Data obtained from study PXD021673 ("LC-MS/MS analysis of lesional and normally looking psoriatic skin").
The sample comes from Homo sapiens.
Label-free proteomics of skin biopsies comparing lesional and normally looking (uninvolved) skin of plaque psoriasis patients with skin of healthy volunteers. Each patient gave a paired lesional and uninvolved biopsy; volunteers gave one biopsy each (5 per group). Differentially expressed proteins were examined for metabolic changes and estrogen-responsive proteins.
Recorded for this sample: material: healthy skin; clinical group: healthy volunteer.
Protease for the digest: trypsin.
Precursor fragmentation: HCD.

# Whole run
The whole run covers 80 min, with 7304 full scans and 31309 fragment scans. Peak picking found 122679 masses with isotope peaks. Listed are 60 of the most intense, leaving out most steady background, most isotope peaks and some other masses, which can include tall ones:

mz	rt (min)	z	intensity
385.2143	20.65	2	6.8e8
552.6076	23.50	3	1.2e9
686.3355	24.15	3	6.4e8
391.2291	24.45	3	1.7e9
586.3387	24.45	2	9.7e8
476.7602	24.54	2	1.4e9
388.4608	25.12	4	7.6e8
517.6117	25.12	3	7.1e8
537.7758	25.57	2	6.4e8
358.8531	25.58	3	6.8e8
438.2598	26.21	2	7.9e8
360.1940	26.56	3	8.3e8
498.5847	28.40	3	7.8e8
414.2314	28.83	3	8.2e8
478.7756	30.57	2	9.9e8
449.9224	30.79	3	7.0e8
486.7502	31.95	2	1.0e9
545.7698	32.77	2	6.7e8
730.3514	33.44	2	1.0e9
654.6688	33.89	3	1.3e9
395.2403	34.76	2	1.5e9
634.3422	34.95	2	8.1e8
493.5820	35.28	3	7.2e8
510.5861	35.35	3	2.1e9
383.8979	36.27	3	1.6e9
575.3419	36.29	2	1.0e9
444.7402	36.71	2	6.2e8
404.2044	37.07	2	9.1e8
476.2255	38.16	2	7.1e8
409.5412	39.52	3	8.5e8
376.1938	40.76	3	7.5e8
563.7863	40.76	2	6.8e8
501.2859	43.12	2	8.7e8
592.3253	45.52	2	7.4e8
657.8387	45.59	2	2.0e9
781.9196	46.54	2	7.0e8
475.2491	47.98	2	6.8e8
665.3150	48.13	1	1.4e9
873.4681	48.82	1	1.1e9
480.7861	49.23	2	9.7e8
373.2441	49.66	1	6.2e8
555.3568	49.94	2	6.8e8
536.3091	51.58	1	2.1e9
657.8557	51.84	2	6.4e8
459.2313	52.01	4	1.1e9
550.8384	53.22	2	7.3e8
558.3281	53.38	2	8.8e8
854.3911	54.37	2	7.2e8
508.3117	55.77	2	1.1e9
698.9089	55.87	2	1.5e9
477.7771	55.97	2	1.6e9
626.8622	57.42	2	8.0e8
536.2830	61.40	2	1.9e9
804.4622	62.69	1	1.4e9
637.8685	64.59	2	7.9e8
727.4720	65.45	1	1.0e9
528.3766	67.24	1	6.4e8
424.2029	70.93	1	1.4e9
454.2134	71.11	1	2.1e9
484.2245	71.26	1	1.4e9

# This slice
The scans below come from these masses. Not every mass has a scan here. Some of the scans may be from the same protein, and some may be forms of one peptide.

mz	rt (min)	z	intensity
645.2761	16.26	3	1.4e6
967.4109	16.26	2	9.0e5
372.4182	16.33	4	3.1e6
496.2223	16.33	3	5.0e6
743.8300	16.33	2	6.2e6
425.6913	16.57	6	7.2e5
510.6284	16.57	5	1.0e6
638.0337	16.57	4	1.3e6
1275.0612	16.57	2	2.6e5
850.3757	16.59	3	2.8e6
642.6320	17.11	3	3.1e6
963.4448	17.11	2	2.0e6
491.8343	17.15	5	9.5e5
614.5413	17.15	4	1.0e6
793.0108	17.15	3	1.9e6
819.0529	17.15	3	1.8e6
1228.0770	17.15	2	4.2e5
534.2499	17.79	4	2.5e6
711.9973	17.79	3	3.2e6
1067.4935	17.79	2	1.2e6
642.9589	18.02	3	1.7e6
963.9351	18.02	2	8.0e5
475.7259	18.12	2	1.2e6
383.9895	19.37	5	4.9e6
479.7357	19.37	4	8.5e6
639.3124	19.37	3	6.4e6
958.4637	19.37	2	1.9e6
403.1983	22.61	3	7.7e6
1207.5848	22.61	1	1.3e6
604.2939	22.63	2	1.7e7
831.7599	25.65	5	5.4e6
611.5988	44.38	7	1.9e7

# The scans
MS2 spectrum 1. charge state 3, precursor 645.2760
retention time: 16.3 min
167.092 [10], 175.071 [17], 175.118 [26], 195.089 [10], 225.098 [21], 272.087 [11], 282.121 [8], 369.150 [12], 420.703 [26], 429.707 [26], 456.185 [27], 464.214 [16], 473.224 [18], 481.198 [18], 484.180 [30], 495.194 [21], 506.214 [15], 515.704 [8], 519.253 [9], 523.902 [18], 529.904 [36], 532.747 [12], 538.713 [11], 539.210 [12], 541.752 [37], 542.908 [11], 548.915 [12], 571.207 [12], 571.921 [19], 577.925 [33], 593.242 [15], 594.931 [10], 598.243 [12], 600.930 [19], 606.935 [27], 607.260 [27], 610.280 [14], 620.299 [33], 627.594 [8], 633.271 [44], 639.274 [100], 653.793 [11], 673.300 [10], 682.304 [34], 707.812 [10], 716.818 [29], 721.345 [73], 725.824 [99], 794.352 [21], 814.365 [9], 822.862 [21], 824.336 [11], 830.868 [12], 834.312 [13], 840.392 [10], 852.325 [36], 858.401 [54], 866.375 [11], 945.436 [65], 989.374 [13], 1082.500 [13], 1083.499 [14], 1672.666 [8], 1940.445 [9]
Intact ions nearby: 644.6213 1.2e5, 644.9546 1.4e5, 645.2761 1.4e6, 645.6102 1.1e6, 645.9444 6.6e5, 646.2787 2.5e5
Assignment: DSSGHSGSHHSHTTSQER (0.99)
Protein: Filaggrin (FLG, P20930)
Labelled peaks: 175.12 y1, 519.25 y4, 620.30 y5, 721.35 y6, 858.40 y7, 429.71 y7++, 945.44 y8, 473.22 y8++, 1082.50 y9, 541.75 y9++, 610.28 y10++, 653.79 y11++, 682.30 y12++, 725.82 y13++, 794.35 y14++, 822.86 y15++, 548.92 y15+++, 866.38 y16++, 577.93 y16+++, 606.94 y17+++, 484.18 b5, 571.21 b6, 852.33 b9, 989.37 b10, 495.19 b10++, 538.71 b11++, 840.39 y7-H2O, 420.70 y7-H2O++, 464.21 y8-H2O++, 532.75 y9-H2O++, 673.30 y12-H2O++, 716.82 y13-H2O++, 814.37 y15-NH3++, 272.09 b3-H2O, 834.31 b9-H2O, 598.24 b12-H2O++, 175.07 a2, 456.19 a5, 639.27 p-H2O+++, 167.09 int. GH-CO, 195.09 int. GH, 225.10 int. HS, 282.12 int. SGH, 369.15 int. SSGH, 539.21 b11++ 13C, 1083.50 y9 13C

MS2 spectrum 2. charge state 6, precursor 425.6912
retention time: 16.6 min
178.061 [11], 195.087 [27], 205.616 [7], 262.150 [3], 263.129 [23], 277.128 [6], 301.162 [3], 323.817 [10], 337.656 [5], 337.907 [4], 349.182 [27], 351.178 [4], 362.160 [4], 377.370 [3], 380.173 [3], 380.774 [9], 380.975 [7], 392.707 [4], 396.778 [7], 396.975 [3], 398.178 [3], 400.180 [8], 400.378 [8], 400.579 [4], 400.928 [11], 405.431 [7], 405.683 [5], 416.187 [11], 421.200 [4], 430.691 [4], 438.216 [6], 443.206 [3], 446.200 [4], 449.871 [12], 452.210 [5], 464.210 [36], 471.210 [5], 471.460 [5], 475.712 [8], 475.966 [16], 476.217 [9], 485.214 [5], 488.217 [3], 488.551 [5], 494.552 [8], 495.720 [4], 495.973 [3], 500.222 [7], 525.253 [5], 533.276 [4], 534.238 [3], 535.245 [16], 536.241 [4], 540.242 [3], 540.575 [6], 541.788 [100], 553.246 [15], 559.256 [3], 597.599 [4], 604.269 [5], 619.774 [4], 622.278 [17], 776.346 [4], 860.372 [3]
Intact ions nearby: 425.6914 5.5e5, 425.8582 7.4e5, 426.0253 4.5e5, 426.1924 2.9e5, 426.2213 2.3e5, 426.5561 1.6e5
Assignment: DGSRHPGSHHEDRAGHGHSADSSR (0.90)
Protein: Filaggrin (FLG, P20930)
Labelled peaks: 262.15 y2, 349.18 y3, 464.21 y4, 535.25 y5, 622.28 y6, 380.17 y7++, 494.55 y14+++, 540.24 y15+++, 416.19 b4, 553.25 b5, 277.13 b5++, 597.60 b17+++, 446.20 y4-H2O, 604.27 y6-H2O, 398.18 b4-H2O, 776.35 b8-H2O, 525.25 a5, 301.16 int. GSR, 540.58 y15+++ 13C

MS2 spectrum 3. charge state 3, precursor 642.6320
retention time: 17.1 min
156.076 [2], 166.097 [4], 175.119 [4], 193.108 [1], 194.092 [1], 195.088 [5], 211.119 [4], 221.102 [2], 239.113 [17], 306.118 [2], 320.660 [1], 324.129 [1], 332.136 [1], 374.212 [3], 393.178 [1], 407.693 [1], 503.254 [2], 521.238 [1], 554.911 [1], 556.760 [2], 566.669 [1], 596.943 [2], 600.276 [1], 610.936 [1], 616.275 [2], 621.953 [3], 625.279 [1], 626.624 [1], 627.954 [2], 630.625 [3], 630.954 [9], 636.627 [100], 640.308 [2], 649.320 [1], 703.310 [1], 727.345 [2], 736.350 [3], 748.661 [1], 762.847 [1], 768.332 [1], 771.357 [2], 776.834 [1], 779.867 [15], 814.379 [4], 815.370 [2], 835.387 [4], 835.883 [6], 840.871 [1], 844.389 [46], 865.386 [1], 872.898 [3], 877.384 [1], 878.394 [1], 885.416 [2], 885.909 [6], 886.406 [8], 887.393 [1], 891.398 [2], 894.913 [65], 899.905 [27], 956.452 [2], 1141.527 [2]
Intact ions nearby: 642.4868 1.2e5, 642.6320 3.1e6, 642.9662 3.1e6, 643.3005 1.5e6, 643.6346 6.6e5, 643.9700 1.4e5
Assignment: HTESSSRGQAASSHEQAR (0.99)
Protein: Filaggrin (FLG, P20930)
Labelled peaks: 175.12 y1, 374.21 y3, 503.25 y4, 640.31 y5, 320.66 y5++, 727.35 y6, 814.38 y7, 407.69 y7++, 885.42 y8, 956.45 y9, 1141.53 y11, 649.32 y12++, 736.35 y14++, 779.87 y15++, 844.39 y16++, 894.91 y17++, 596.94 y17+++, 239.11 b2, 393.18 b7++, 521.24 b10++, 556.76 b11++, 600.28 b12++, 776.83 b15++, 840.87 b16++, 771.36 y15-NH3++, 835.39 y16-H2O++, 835.88 y16-NH3++, 885.91 y17-H2O++, 886.41 y17-NH3++, 221.10 b2-H2O, 768.33 b7-NH3, 703.31 b14-H2O++, 211.12 a2, 636.63 p-H2O+++

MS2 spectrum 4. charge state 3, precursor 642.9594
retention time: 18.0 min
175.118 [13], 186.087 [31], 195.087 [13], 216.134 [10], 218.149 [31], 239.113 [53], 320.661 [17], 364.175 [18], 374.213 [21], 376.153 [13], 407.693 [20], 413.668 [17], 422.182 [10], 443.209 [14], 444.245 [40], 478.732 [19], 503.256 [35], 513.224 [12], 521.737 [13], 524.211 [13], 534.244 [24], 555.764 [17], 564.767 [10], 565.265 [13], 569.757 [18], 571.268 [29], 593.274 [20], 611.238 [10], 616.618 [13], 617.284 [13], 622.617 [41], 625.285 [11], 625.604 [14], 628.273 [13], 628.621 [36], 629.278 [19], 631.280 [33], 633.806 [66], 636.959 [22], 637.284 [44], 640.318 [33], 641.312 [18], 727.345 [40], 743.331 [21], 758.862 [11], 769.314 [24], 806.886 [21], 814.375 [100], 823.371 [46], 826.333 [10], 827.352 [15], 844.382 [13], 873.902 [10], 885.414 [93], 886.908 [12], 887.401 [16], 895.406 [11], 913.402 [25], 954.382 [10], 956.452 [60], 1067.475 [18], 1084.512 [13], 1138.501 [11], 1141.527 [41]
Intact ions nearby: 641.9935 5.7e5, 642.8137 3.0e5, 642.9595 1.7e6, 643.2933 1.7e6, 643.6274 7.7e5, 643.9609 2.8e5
Relative to scan 3, this peptide measures about 0.98 Da heavier. Shared peaks include scan 3's y5, y5++, y6, y7, y7++, y8, y9 and y11. Shifted by that mass, divided by the ion's charge: scan 3's b10++ to 521.74, y17++ to 895.41.
Assignment: HTESSSR[Deamidated]GQAASSHEQAR (0.90)
Protein: Filaggrin (FLG, P20930)
Labelled peaks: 175.12 y1, 374.21 y3, 503.26 y4, 640.32 y5, 320.66 y5++, 727.35 y6, 364.18 y6++, 814.38 y7, 407.69 y7++, 885.41 y8, 443.21 y8++, 956.45 y9, 478.73 y9++, 1084.51 y10, 1141.53 y11, 571.27 y11++, 895.41 y17++, 239.11 b2, 422.18 b8++, 521.74 b10++, 1067.48 y10-NH3, 534.24 y10-NH3++, 524.21 b5-H2O, 611.24 b6-H2O, 769.31 b7-NH3, 826.33 b8-NH3, 413.67 b8-NH3++, 954.38 b9-NH3, 636.96 p-H2O+++, 637.28 p-NH3+++, 186.09 int. GQ

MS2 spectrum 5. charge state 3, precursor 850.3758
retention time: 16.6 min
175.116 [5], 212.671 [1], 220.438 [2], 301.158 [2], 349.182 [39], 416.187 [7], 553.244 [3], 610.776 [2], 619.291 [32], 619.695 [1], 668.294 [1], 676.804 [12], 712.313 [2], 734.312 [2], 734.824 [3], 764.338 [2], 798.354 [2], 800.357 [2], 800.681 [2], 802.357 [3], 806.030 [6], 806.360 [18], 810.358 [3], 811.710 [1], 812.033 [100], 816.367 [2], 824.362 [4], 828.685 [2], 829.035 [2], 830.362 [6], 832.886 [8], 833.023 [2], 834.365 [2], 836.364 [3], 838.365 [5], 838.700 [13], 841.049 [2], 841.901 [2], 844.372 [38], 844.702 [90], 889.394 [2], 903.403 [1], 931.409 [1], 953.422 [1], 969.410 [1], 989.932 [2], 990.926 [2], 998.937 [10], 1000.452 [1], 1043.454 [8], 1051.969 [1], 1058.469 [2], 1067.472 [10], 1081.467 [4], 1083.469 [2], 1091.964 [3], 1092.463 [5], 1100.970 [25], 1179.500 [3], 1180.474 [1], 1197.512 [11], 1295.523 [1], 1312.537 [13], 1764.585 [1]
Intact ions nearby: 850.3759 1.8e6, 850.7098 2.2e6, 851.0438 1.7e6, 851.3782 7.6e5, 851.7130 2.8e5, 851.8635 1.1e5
The same neutral mass as scan 2, in a different charge state and at about the same time. Shared peaks include that scan's b4, b5 and y3.
Assignment: DGSRHPGSHHEDRAGHGHSADSSR (0.90)
Protein: Filaggrin (FLG, P20930)
Labelled peaks: 175.12 y1, 349.18 y3, 953.42 y9, 1081.47 y11, 619.29 y12++, 676.80 y13++, 998.94 y19++, 1067.47 y20++, 812.03 y23+++, 416.19 b4, 553.24 b5, 931.41 b9, 1197.51 b11, 1312.54 b12, 734.82 b13++, 1043.45 b20++, 1100.97 b21++, 798.35 y8-H2O, 610.78 y12-NH3++, 668.29 y13-NH3++, 989.93 y19-H2O++, 1058.47 y20-H2O++, 1179.50 b11-H2O, 1180.47 b11-NH3, 1091.96 b21-H2O++, 1092.46 b21-NH3++, 844.37 p-H2O+++, 844.70 p-NH3+++

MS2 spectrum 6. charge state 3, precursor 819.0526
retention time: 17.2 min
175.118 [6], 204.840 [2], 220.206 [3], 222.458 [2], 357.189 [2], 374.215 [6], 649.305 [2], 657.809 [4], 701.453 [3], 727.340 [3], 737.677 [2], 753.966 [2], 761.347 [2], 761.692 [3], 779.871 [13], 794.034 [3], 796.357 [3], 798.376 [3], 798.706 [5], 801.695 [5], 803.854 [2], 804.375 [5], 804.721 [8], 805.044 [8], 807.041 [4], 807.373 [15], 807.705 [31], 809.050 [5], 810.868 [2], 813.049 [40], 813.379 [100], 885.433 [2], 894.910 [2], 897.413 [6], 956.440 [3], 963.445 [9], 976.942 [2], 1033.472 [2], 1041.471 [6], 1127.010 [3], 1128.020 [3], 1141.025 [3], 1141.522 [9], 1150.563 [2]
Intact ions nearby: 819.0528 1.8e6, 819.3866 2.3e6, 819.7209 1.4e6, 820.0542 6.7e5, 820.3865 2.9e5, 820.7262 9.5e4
Compared with scan 3, this peptide measures about 529.26 Da heavier. Recurring here: that scan's y1, y3, y6, y8, y9, y11, y15++ and y17++. Shifted by that mass, divided by the ion's charge: that scan's b7++ to 657.81 (b12++ here), b15++ to 1041.47 (b20++ here).
Assignment: QSGTRHTESSSRGQAASSHEQAR (0.90)
Protein: Filaggrin (FLG, P20930)
Labelled peaks: 175.12 y1, 374.22 y3, 727.34 y6, 885.43 y8, 956.44 y9, 1141.52 y11, 779.87 y15++, 894.91 y17++, 963.45 y18++, 897.41 b8, 657.81 b12++, 976.94 b19++, 1041.47 b20++, 1141.03 b22++, 357.19 y3-NH3, 796.36 y7-H2O, 649.31 b6-H2O, 813.05 p-H2O+++, 813.38 p-NH3+++

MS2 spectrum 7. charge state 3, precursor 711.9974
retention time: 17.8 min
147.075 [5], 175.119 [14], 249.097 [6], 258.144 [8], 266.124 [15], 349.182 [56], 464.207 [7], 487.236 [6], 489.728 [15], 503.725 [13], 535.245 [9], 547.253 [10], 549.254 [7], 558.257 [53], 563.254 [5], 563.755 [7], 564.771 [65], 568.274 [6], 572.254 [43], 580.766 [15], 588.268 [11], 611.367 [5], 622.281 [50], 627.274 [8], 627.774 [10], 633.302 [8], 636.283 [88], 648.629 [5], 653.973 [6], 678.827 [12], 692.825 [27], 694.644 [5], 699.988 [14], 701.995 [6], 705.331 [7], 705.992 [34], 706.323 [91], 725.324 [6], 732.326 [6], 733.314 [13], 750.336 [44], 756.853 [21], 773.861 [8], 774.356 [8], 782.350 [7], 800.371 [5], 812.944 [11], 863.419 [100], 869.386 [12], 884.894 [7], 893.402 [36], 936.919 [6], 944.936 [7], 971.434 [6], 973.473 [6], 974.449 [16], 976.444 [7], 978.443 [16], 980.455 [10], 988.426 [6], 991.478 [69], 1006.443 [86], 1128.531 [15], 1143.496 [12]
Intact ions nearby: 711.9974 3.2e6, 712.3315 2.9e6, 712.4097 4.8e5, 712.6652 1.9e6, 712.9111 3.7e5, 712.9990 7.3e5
Assignment: SSAGERHGSHHQLQSADSSR (0.99)
Protein: Filaggrin (FLG, P20930)
Labelled peaks: 175.12 y1, 349.18 y3, 464.21 y4, 535.25 y5, 622.28 y6, 750.34 y7, 863.42 y8, 991.48 y9, 1128.53 y10, 564.77 y10++, 633.30 y11++, 705.33 y13++, 773.86 y14++, 944.94 y17++, 653.97 y18+++, 588.27 b6, 725.32 b7, 782.35 b8, 869.39 b9, 1006.44 b10, 503.73 b10++, 1143.50 b11, 572.25 b11++, 636.28 b12++, 692.83 b13++, 756.85 b14++, 800.37 b15++, 893.40 b17++, 936.92 b18++, 732.33 y7-H2O, 733.31 y7-NH3, 973.47 y9-H2O, 974.45 y9-NH3, 487.24 y9-H2O++, 988.43 b10-H2O, 563.25 b11-H2O++, 627.27 b12-H2O++, 627.77 b12-NH3++, 884.89 b17-NH3++, 971.43 b19-H2O++, 147.08 a2, 978.44 a10, 705.99 p-H2O+++, 706.32 p-NH3+++, 266.12 int. HQ, 774.36 y14++ 13C

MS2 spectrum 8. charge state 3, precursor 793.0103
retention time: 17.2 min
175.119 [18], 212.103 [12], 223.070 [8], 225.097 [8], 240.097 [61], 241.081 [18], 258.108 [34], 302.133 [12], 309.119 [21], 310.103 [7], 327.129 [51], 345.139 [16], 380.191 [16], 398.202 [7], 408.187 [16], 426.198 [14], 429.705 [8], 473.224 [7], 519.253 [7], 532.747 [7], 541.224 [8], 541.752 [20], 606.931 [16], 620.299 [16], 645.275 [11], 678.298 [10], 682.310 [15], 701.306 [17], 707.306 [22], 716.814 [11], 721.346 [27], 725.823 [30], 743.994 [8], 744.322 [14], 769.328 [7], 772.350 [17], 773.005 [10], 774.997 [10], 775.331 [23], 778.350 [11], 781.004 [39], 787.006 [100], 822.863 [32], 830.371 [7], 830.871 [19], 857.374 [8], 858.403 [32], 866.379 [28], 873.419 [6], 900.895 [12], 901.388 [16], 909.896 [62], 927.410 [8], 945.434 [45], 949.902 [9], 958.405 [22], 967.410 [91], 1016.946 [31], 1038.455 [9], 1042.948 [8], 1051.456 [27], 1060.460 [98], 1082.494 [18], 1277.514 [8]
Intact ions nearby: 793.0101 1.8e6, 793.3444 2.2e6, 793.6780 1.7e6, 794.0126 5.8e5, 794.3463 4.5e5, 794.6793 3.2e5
Against scan 1, the neutral mass is about 443.20 Da heavier. Recurring here: that scan's y8, y8++, y9, y9++, y12++, y13++, y15++ and y16++.
Assignment: EQSVDSSGHSGSHHSHTTSQER (0.99)
Protein: Filaggrin (FLG, P20930)
Labelled peaks: 175.12 y1, 519.25 y4, 620.30 y5, 721.35 y6, 858.40 y7, 429.71 y7++, 945.43 y8, 473.22 y8++, 1082.49 y9, 541.75 y9++, 682.31 y12++, 725.82 y13++, 822.86 y15++, 866.38 y16++, 909.90 y17++, 967.41 y18++, 1016.95 y19++, 678.30 y19+++, 1060.46 y20++, 707.31 y20+++, 258.11 b2, 345.14 b3, 532.75 y9-H2O++, 716.81 y13-H2O++, 857.37 y16-H2O++, 900.90 y17-H2O++, 901.39 y17-NH3++, 958.41 y18-H2O++, 1051.46 y20-H2O++, 240.10 b2-H2O, 241.08 b2-NH3, 327.13 b3-H2O, 426.20 b4-H2O, 541.22 b5-H2O, 1277.51 b13-H2O, 787.01 p-H2O+++, 225.10 int. HS, 302.13 int. SVD

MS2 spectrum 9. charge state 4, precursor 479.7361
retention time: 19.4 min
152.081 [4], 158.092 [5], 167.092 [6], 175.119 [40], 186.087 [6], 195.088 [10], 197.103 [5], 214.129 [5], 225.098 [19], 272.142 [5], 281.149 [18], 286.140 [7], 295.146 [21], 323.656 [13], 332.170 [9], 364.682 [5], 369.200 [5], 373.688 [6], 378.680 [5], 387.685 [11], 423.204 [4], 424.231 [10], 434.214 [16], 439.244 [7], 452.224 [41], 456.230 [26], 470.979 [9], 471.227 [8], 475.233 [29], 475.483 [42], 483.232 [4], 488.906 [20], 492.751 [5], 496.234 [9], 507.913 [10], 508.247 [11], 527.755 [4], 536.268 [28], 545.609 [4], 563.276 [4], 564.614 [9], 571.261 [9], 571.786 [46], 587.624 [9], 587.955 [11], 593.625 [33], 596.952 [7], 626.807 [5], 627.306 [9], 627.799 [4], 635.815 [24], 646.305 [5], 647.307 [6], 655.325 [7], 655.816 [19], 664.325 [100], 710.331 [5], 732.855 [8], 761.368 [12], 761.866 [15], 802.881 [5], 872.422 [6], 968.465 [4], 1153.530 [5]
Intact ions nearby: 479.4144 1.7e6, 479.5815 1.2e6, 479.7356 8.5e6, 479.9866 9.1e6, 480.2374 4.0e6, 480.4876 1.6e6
Assignment: HSGIGHGQASSAVRDSGHR (0.99)
Protein: Filaggrin (FLG, P20930)
Labelled peaks: 175.12 y1, 369.20 y3, 456.23 y4, 571.26 y5, 492.75 y9++, 536.27 y10++, 571.79 y11++, 635.82 y12++, 664.33 y13++, 732.86 y14++, 488.91 y14+++, 761.37 y15++, 507.91 y15+++, 545.61 y16+++, 564.61 y17+++, 593.63 y18+++, 225.10 b2, 452.22 b5, 295.15 b6++, 646.31 b7, 323.66 b7++, 387.69 b8++, 423.20 b9++, 802.88 b17++, 158.09 y1-NH3, 710.33 y6-NH3, 527.76 y10-NH3++, 563.28 y11-NH3++, 626.81 y12-H2O++, 627.31 y12-NH3++, 655.33 y13-H2O++, 655.82 y13-NH3++, 434.21 b5-H2O, 286.14 b6-H2O++, 378.68 b8-H2O++, 424.23 a5, 475.23 p-H2O++++, 475.48 p-NH3++++, 167.09 int. GH-CO, 186.09 int. GQ, 195.09 int. GH, 508.25 y15+++ 13C, 761.87 y15++ 13C

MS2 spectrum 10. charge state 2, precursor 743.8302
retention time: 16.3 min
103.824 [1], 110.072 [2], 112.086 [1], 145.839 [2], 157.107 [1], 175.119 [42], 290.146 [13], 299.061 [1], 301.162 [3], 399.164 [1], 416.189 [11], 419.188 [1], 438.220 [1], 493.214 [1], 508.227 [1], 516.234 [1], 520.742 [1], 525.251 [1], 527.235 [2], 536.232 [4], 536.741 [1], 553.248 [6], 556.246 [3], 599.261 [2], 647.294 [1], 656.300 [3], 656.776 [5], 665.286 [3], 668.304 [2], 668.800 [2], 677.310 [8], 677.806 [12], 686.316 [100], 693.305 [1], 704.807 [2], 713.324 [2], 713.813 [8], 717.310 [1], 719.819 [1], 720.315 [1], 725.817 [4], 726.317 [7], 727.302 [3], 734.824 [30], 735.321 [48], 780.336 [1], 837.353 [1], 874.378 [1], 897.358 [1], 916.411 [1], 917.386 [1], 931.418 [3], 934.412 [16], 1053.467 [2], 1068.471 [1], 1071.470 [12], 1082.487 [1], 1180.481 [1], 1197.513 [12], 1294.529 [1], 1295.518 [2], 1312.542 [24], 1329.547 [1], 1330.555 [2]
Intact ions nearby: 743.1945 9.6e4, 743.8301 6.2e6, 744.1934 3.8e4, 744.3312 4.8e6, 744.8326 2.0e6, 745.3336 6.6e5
Compared with scan 5, the neutral mass is about 1062.46 Da lighter. Recurring here: that scan's b4, b5, b9, b11, b12 and y1.
Assignment: DGSRHPGSHHEDR (0.99)
Protein: Filaggrin (FLG, P20930)
Labelled peaks: 175.12 y1, 290.15 y2, 419.19 y3, 556.25 y4, 693.31 y5, 780.34 y6, 837.35 y7, 934.41 y8, 1071.47 y9, 686.32 y12++, 416.19 b4, 553.25 b5, 931.42 b9, 1068.47 b10, 1197.51 b11, 599.26 b11++, 1312.54 b12, 656.78 b12++, 157.11 y1-H2O, 917.39 y8-NH3, 1053.47 y9-H2O, 527.24 y9-H2O++, 677.31 y12-H2O++, 677.81 y12-NH3++, 399.16 b4-NH3, 1180.48 b11-NH3, 1294.53 b12-H2O, 1295.52 b12-NH3, 525.25 a5, 734.82 p-H2O++, 735.32 p-NH3++, 301.16 int. GSR, 438.22 int. GSRH, 516.23 int. PGSHH, 110.07 immonium H, 112.09 immonium R-NH3

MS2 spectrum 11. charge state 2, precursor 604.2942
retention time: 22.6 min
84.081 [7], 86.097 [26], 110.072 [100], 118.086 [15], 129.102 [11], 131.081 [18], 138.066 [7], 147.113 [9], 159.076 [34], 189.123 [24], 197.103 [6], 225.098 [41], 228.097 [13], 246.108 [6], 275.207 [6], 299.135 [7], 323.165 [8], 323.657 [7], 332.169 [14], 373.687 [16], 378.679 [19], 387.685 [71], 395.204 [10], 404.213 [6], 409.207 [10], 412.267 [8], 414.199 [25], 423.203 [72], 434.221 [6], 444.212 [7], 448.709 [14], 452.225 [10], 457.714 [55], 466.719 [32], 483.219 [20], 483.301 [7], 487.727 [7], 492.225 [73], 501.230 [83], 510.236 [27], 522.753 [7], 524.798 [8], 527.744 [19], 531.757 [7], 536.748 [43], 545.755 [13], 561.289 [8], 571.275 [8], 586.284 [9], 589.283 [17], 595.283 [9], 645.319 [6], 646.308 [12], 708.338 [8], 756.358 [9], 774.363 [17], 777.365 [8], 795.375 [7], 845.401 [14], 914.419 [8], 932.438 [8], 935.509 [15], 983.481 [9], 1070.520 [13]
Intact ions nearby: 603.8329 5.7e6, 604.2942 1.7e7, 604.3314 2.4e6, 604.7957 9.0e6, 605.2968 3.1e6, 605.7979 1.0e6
Compared with scan 9, this peptide measures about 708.34 Da lighter. The peaks in common include scan 9's b2, b5, b7, b7++, b8++ and b9++.
Assignment: HSGIGHGQASSAV (0.99)
Protein: Filaggrin (FLG, P20930)
Labelled peaks: 118.09 y1, 189.12 y2, 434.22 y5, 756.36 y8, 983.48 y11, 1070.52 y12, 225.10 b2, 395.20 b4, 452.23 b5, 589.28 b6, 646.31 b7, 323.66 b7++, 774.36 b8, 387.69 b8++, 845.40 b9, 423.20 b9++, 932.44 b10, 466.72 b10++, 510.24 b11++, 545.76 b12++, 795.38 y9-H2O, 571.28 b6-H2O, 414.20 b9-H2O++, 914.42 b10-H2O, 457.71 b10-H2O++, 501.23 b11-H2O++, 536.75 b12-H2O++, 197.10 a2, 561.29 a6, 595.28 p-H2O++, 131.08 int. AS-CO, 159.08 int. AS, 228.10 int. ASS-H2O, 246.11 int. ASS, 86.10 immonium L/I, 110.07 immonium H

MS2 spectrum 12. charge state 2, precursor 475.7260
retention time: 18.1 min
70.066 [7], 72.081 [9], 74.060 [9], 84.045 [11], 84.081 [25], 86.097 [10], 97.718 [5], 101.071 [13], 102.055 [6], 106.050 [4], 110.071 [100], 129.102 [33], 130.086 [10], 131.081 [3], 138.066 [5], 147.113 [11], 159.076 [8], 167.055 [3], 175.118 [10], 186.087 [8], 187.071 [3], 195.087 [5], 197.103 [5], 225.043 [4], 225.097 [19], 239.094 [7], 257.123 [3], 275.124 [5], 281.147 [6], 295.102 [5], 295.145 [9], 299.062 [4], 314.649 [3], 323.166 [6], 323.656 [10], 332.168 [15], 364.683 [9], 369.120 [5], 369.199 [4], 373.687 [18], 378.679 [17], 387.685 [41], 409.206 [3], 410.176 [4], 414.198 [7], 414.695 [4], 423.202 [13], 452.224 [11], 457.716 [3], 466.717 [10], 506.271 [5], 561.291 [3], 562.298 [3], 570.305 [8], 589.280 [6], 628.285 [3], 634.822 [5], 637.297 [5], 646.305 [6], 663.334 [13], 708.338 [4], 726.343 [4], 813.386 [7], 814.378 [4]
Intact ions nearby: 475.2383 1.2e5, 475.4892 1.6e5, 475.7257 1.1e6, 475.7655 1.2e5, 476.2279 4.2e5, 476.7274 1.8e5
Relative to scan 11, the neutral mass is about 257.14 Da lighter. Shared peaks include scan 11's b2, b5, b6, b7, b7++, b8++ and b9++. Moved by the same mass: that scan's y11 to 726.34 (y8 here), y12 to 813.39 (y9 here).
Assignment: HSGIGHGQAS (0.99)
Protein: Filaggrin (FLG, P20930)
Labelled peaks: 106.05 y1, 726.34 y8, 813.39 y9, 225.10 b2, 452.22 b5, 589.28 b6, 295.15 b6++, 646.31 b7, 323.66 b7++, 387.69 b8++, 423.20 b9++, 159.08 y2-H2O, 708.34 y8-H2O, 314.65 b7-H2O++, 378.68 b8-H2O++, 414.20 b9-H2O++, 414.70 b9-NH3++, 197.10 a2, 561.29 a6, 466.72 p-H2O++, 186.09 int. GQ, 195.09 int. GH, 257.12 int. GQA, 84.05 immonium Q-NH3, 86.10 immonium L/I, 101.07 immonium Q, 110.07 immonium H

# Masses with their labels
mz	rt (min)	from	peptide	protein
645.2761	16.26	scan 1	DSSGHSGSHHSHTTSQER	FLG
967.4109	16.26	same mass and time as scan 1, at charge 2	DSSGHSGSHHSHTTSQER	FLG
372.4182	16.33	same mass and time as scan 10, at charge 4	DGSRHPGSHHEDR	FLG
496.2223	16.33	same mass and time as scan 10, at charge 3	DGSRHPGSHHEDR	FLG
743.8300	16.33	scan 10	DGSRHPGSHHEDR	FLG
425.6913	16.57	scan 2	DGSRHPGSHHEDRAGHGHSADSSR	FLG
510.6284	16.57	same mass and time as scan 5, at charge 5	DGSRHPGSHHEDRAGHGHSADSSR	FLG
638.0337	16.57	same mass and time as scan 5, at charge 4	DGSRHPGSHHEDRAGHGHSADSSR	FLG
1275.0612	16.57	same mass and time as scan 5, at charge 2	DGSRHPGSHHEDRAGHGHSADSSR	FLG
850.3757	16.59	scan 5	DGSRHPGSHHEDRAGHGHSADSSR	FLG
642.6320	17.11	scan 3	HTESSSRGQAASSHEQAR	FLG
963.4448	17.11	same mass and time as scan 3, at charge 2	HTESSSRGQAASSHEQAR	FLG
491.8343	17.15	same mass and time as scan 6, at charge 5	QSGTRHTESSSRGQAASSHEQAR	FLG
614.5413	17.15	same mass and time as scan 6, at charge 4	QSGTRHTESSSRGQAASSHEQAR	FLG
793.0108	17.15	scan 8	EQSVDSSGHSGSHHSHTTSQER	FLG
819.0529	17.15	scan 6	QSGTRHTESSSRGQAASSHEQAR	FLG
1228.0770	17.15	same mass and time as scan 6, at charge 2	QSGTRHTESSSRGQAASSHEQAR	FLG
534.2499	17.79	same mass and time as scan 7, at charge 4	SSAGERHGSHHQLQSADSSR	FLG
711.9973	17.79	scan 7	SSAGERHGSHHQLQSADSSR	FLG
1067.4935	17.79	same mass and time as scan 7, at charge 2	SSAGERHGSHHQLQSADSSR	FLG
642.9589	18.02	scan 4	HTESSSR[Deamidated]GQAASSHEQAR	FLG
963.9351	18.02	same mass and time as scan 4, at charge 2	HTESSSR[Deamidated]GQAASSHEQAR	FLG
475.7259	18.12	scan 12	HSGIGHGQAS	FLG
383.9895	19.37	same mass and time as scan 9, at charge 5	HSGIGHGQASSAVRDSGHR	FLG
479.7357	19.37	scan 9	HSGIGHGQASSAVRDSGHR	FLG
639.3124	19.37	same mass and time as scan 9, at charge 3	HSGIGHGQASSAVRDSGHR	FLG
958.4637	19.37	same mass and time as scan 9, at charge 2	HSGIGHGQASSAVRDSGHR	FLG
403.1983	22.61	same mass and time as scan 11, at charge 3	HSGIGHGQASSAV	FLG
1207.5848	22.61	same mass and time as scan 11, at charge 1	HSGIGHGQASSAV	FLG
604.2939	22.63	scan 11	HSGIGHGQASSAV	FLG
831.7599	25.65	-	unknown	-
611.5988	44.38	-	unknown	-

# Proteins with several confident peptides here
- Scans 1, 2, 3, 4, 5, 6, 7, 8, 9, 10, 11 and 12: 10 peptides of Filaggrin (FLG, P20930). These scans cover residues 1830-1851 and 1952-2037 of its 4061 residues.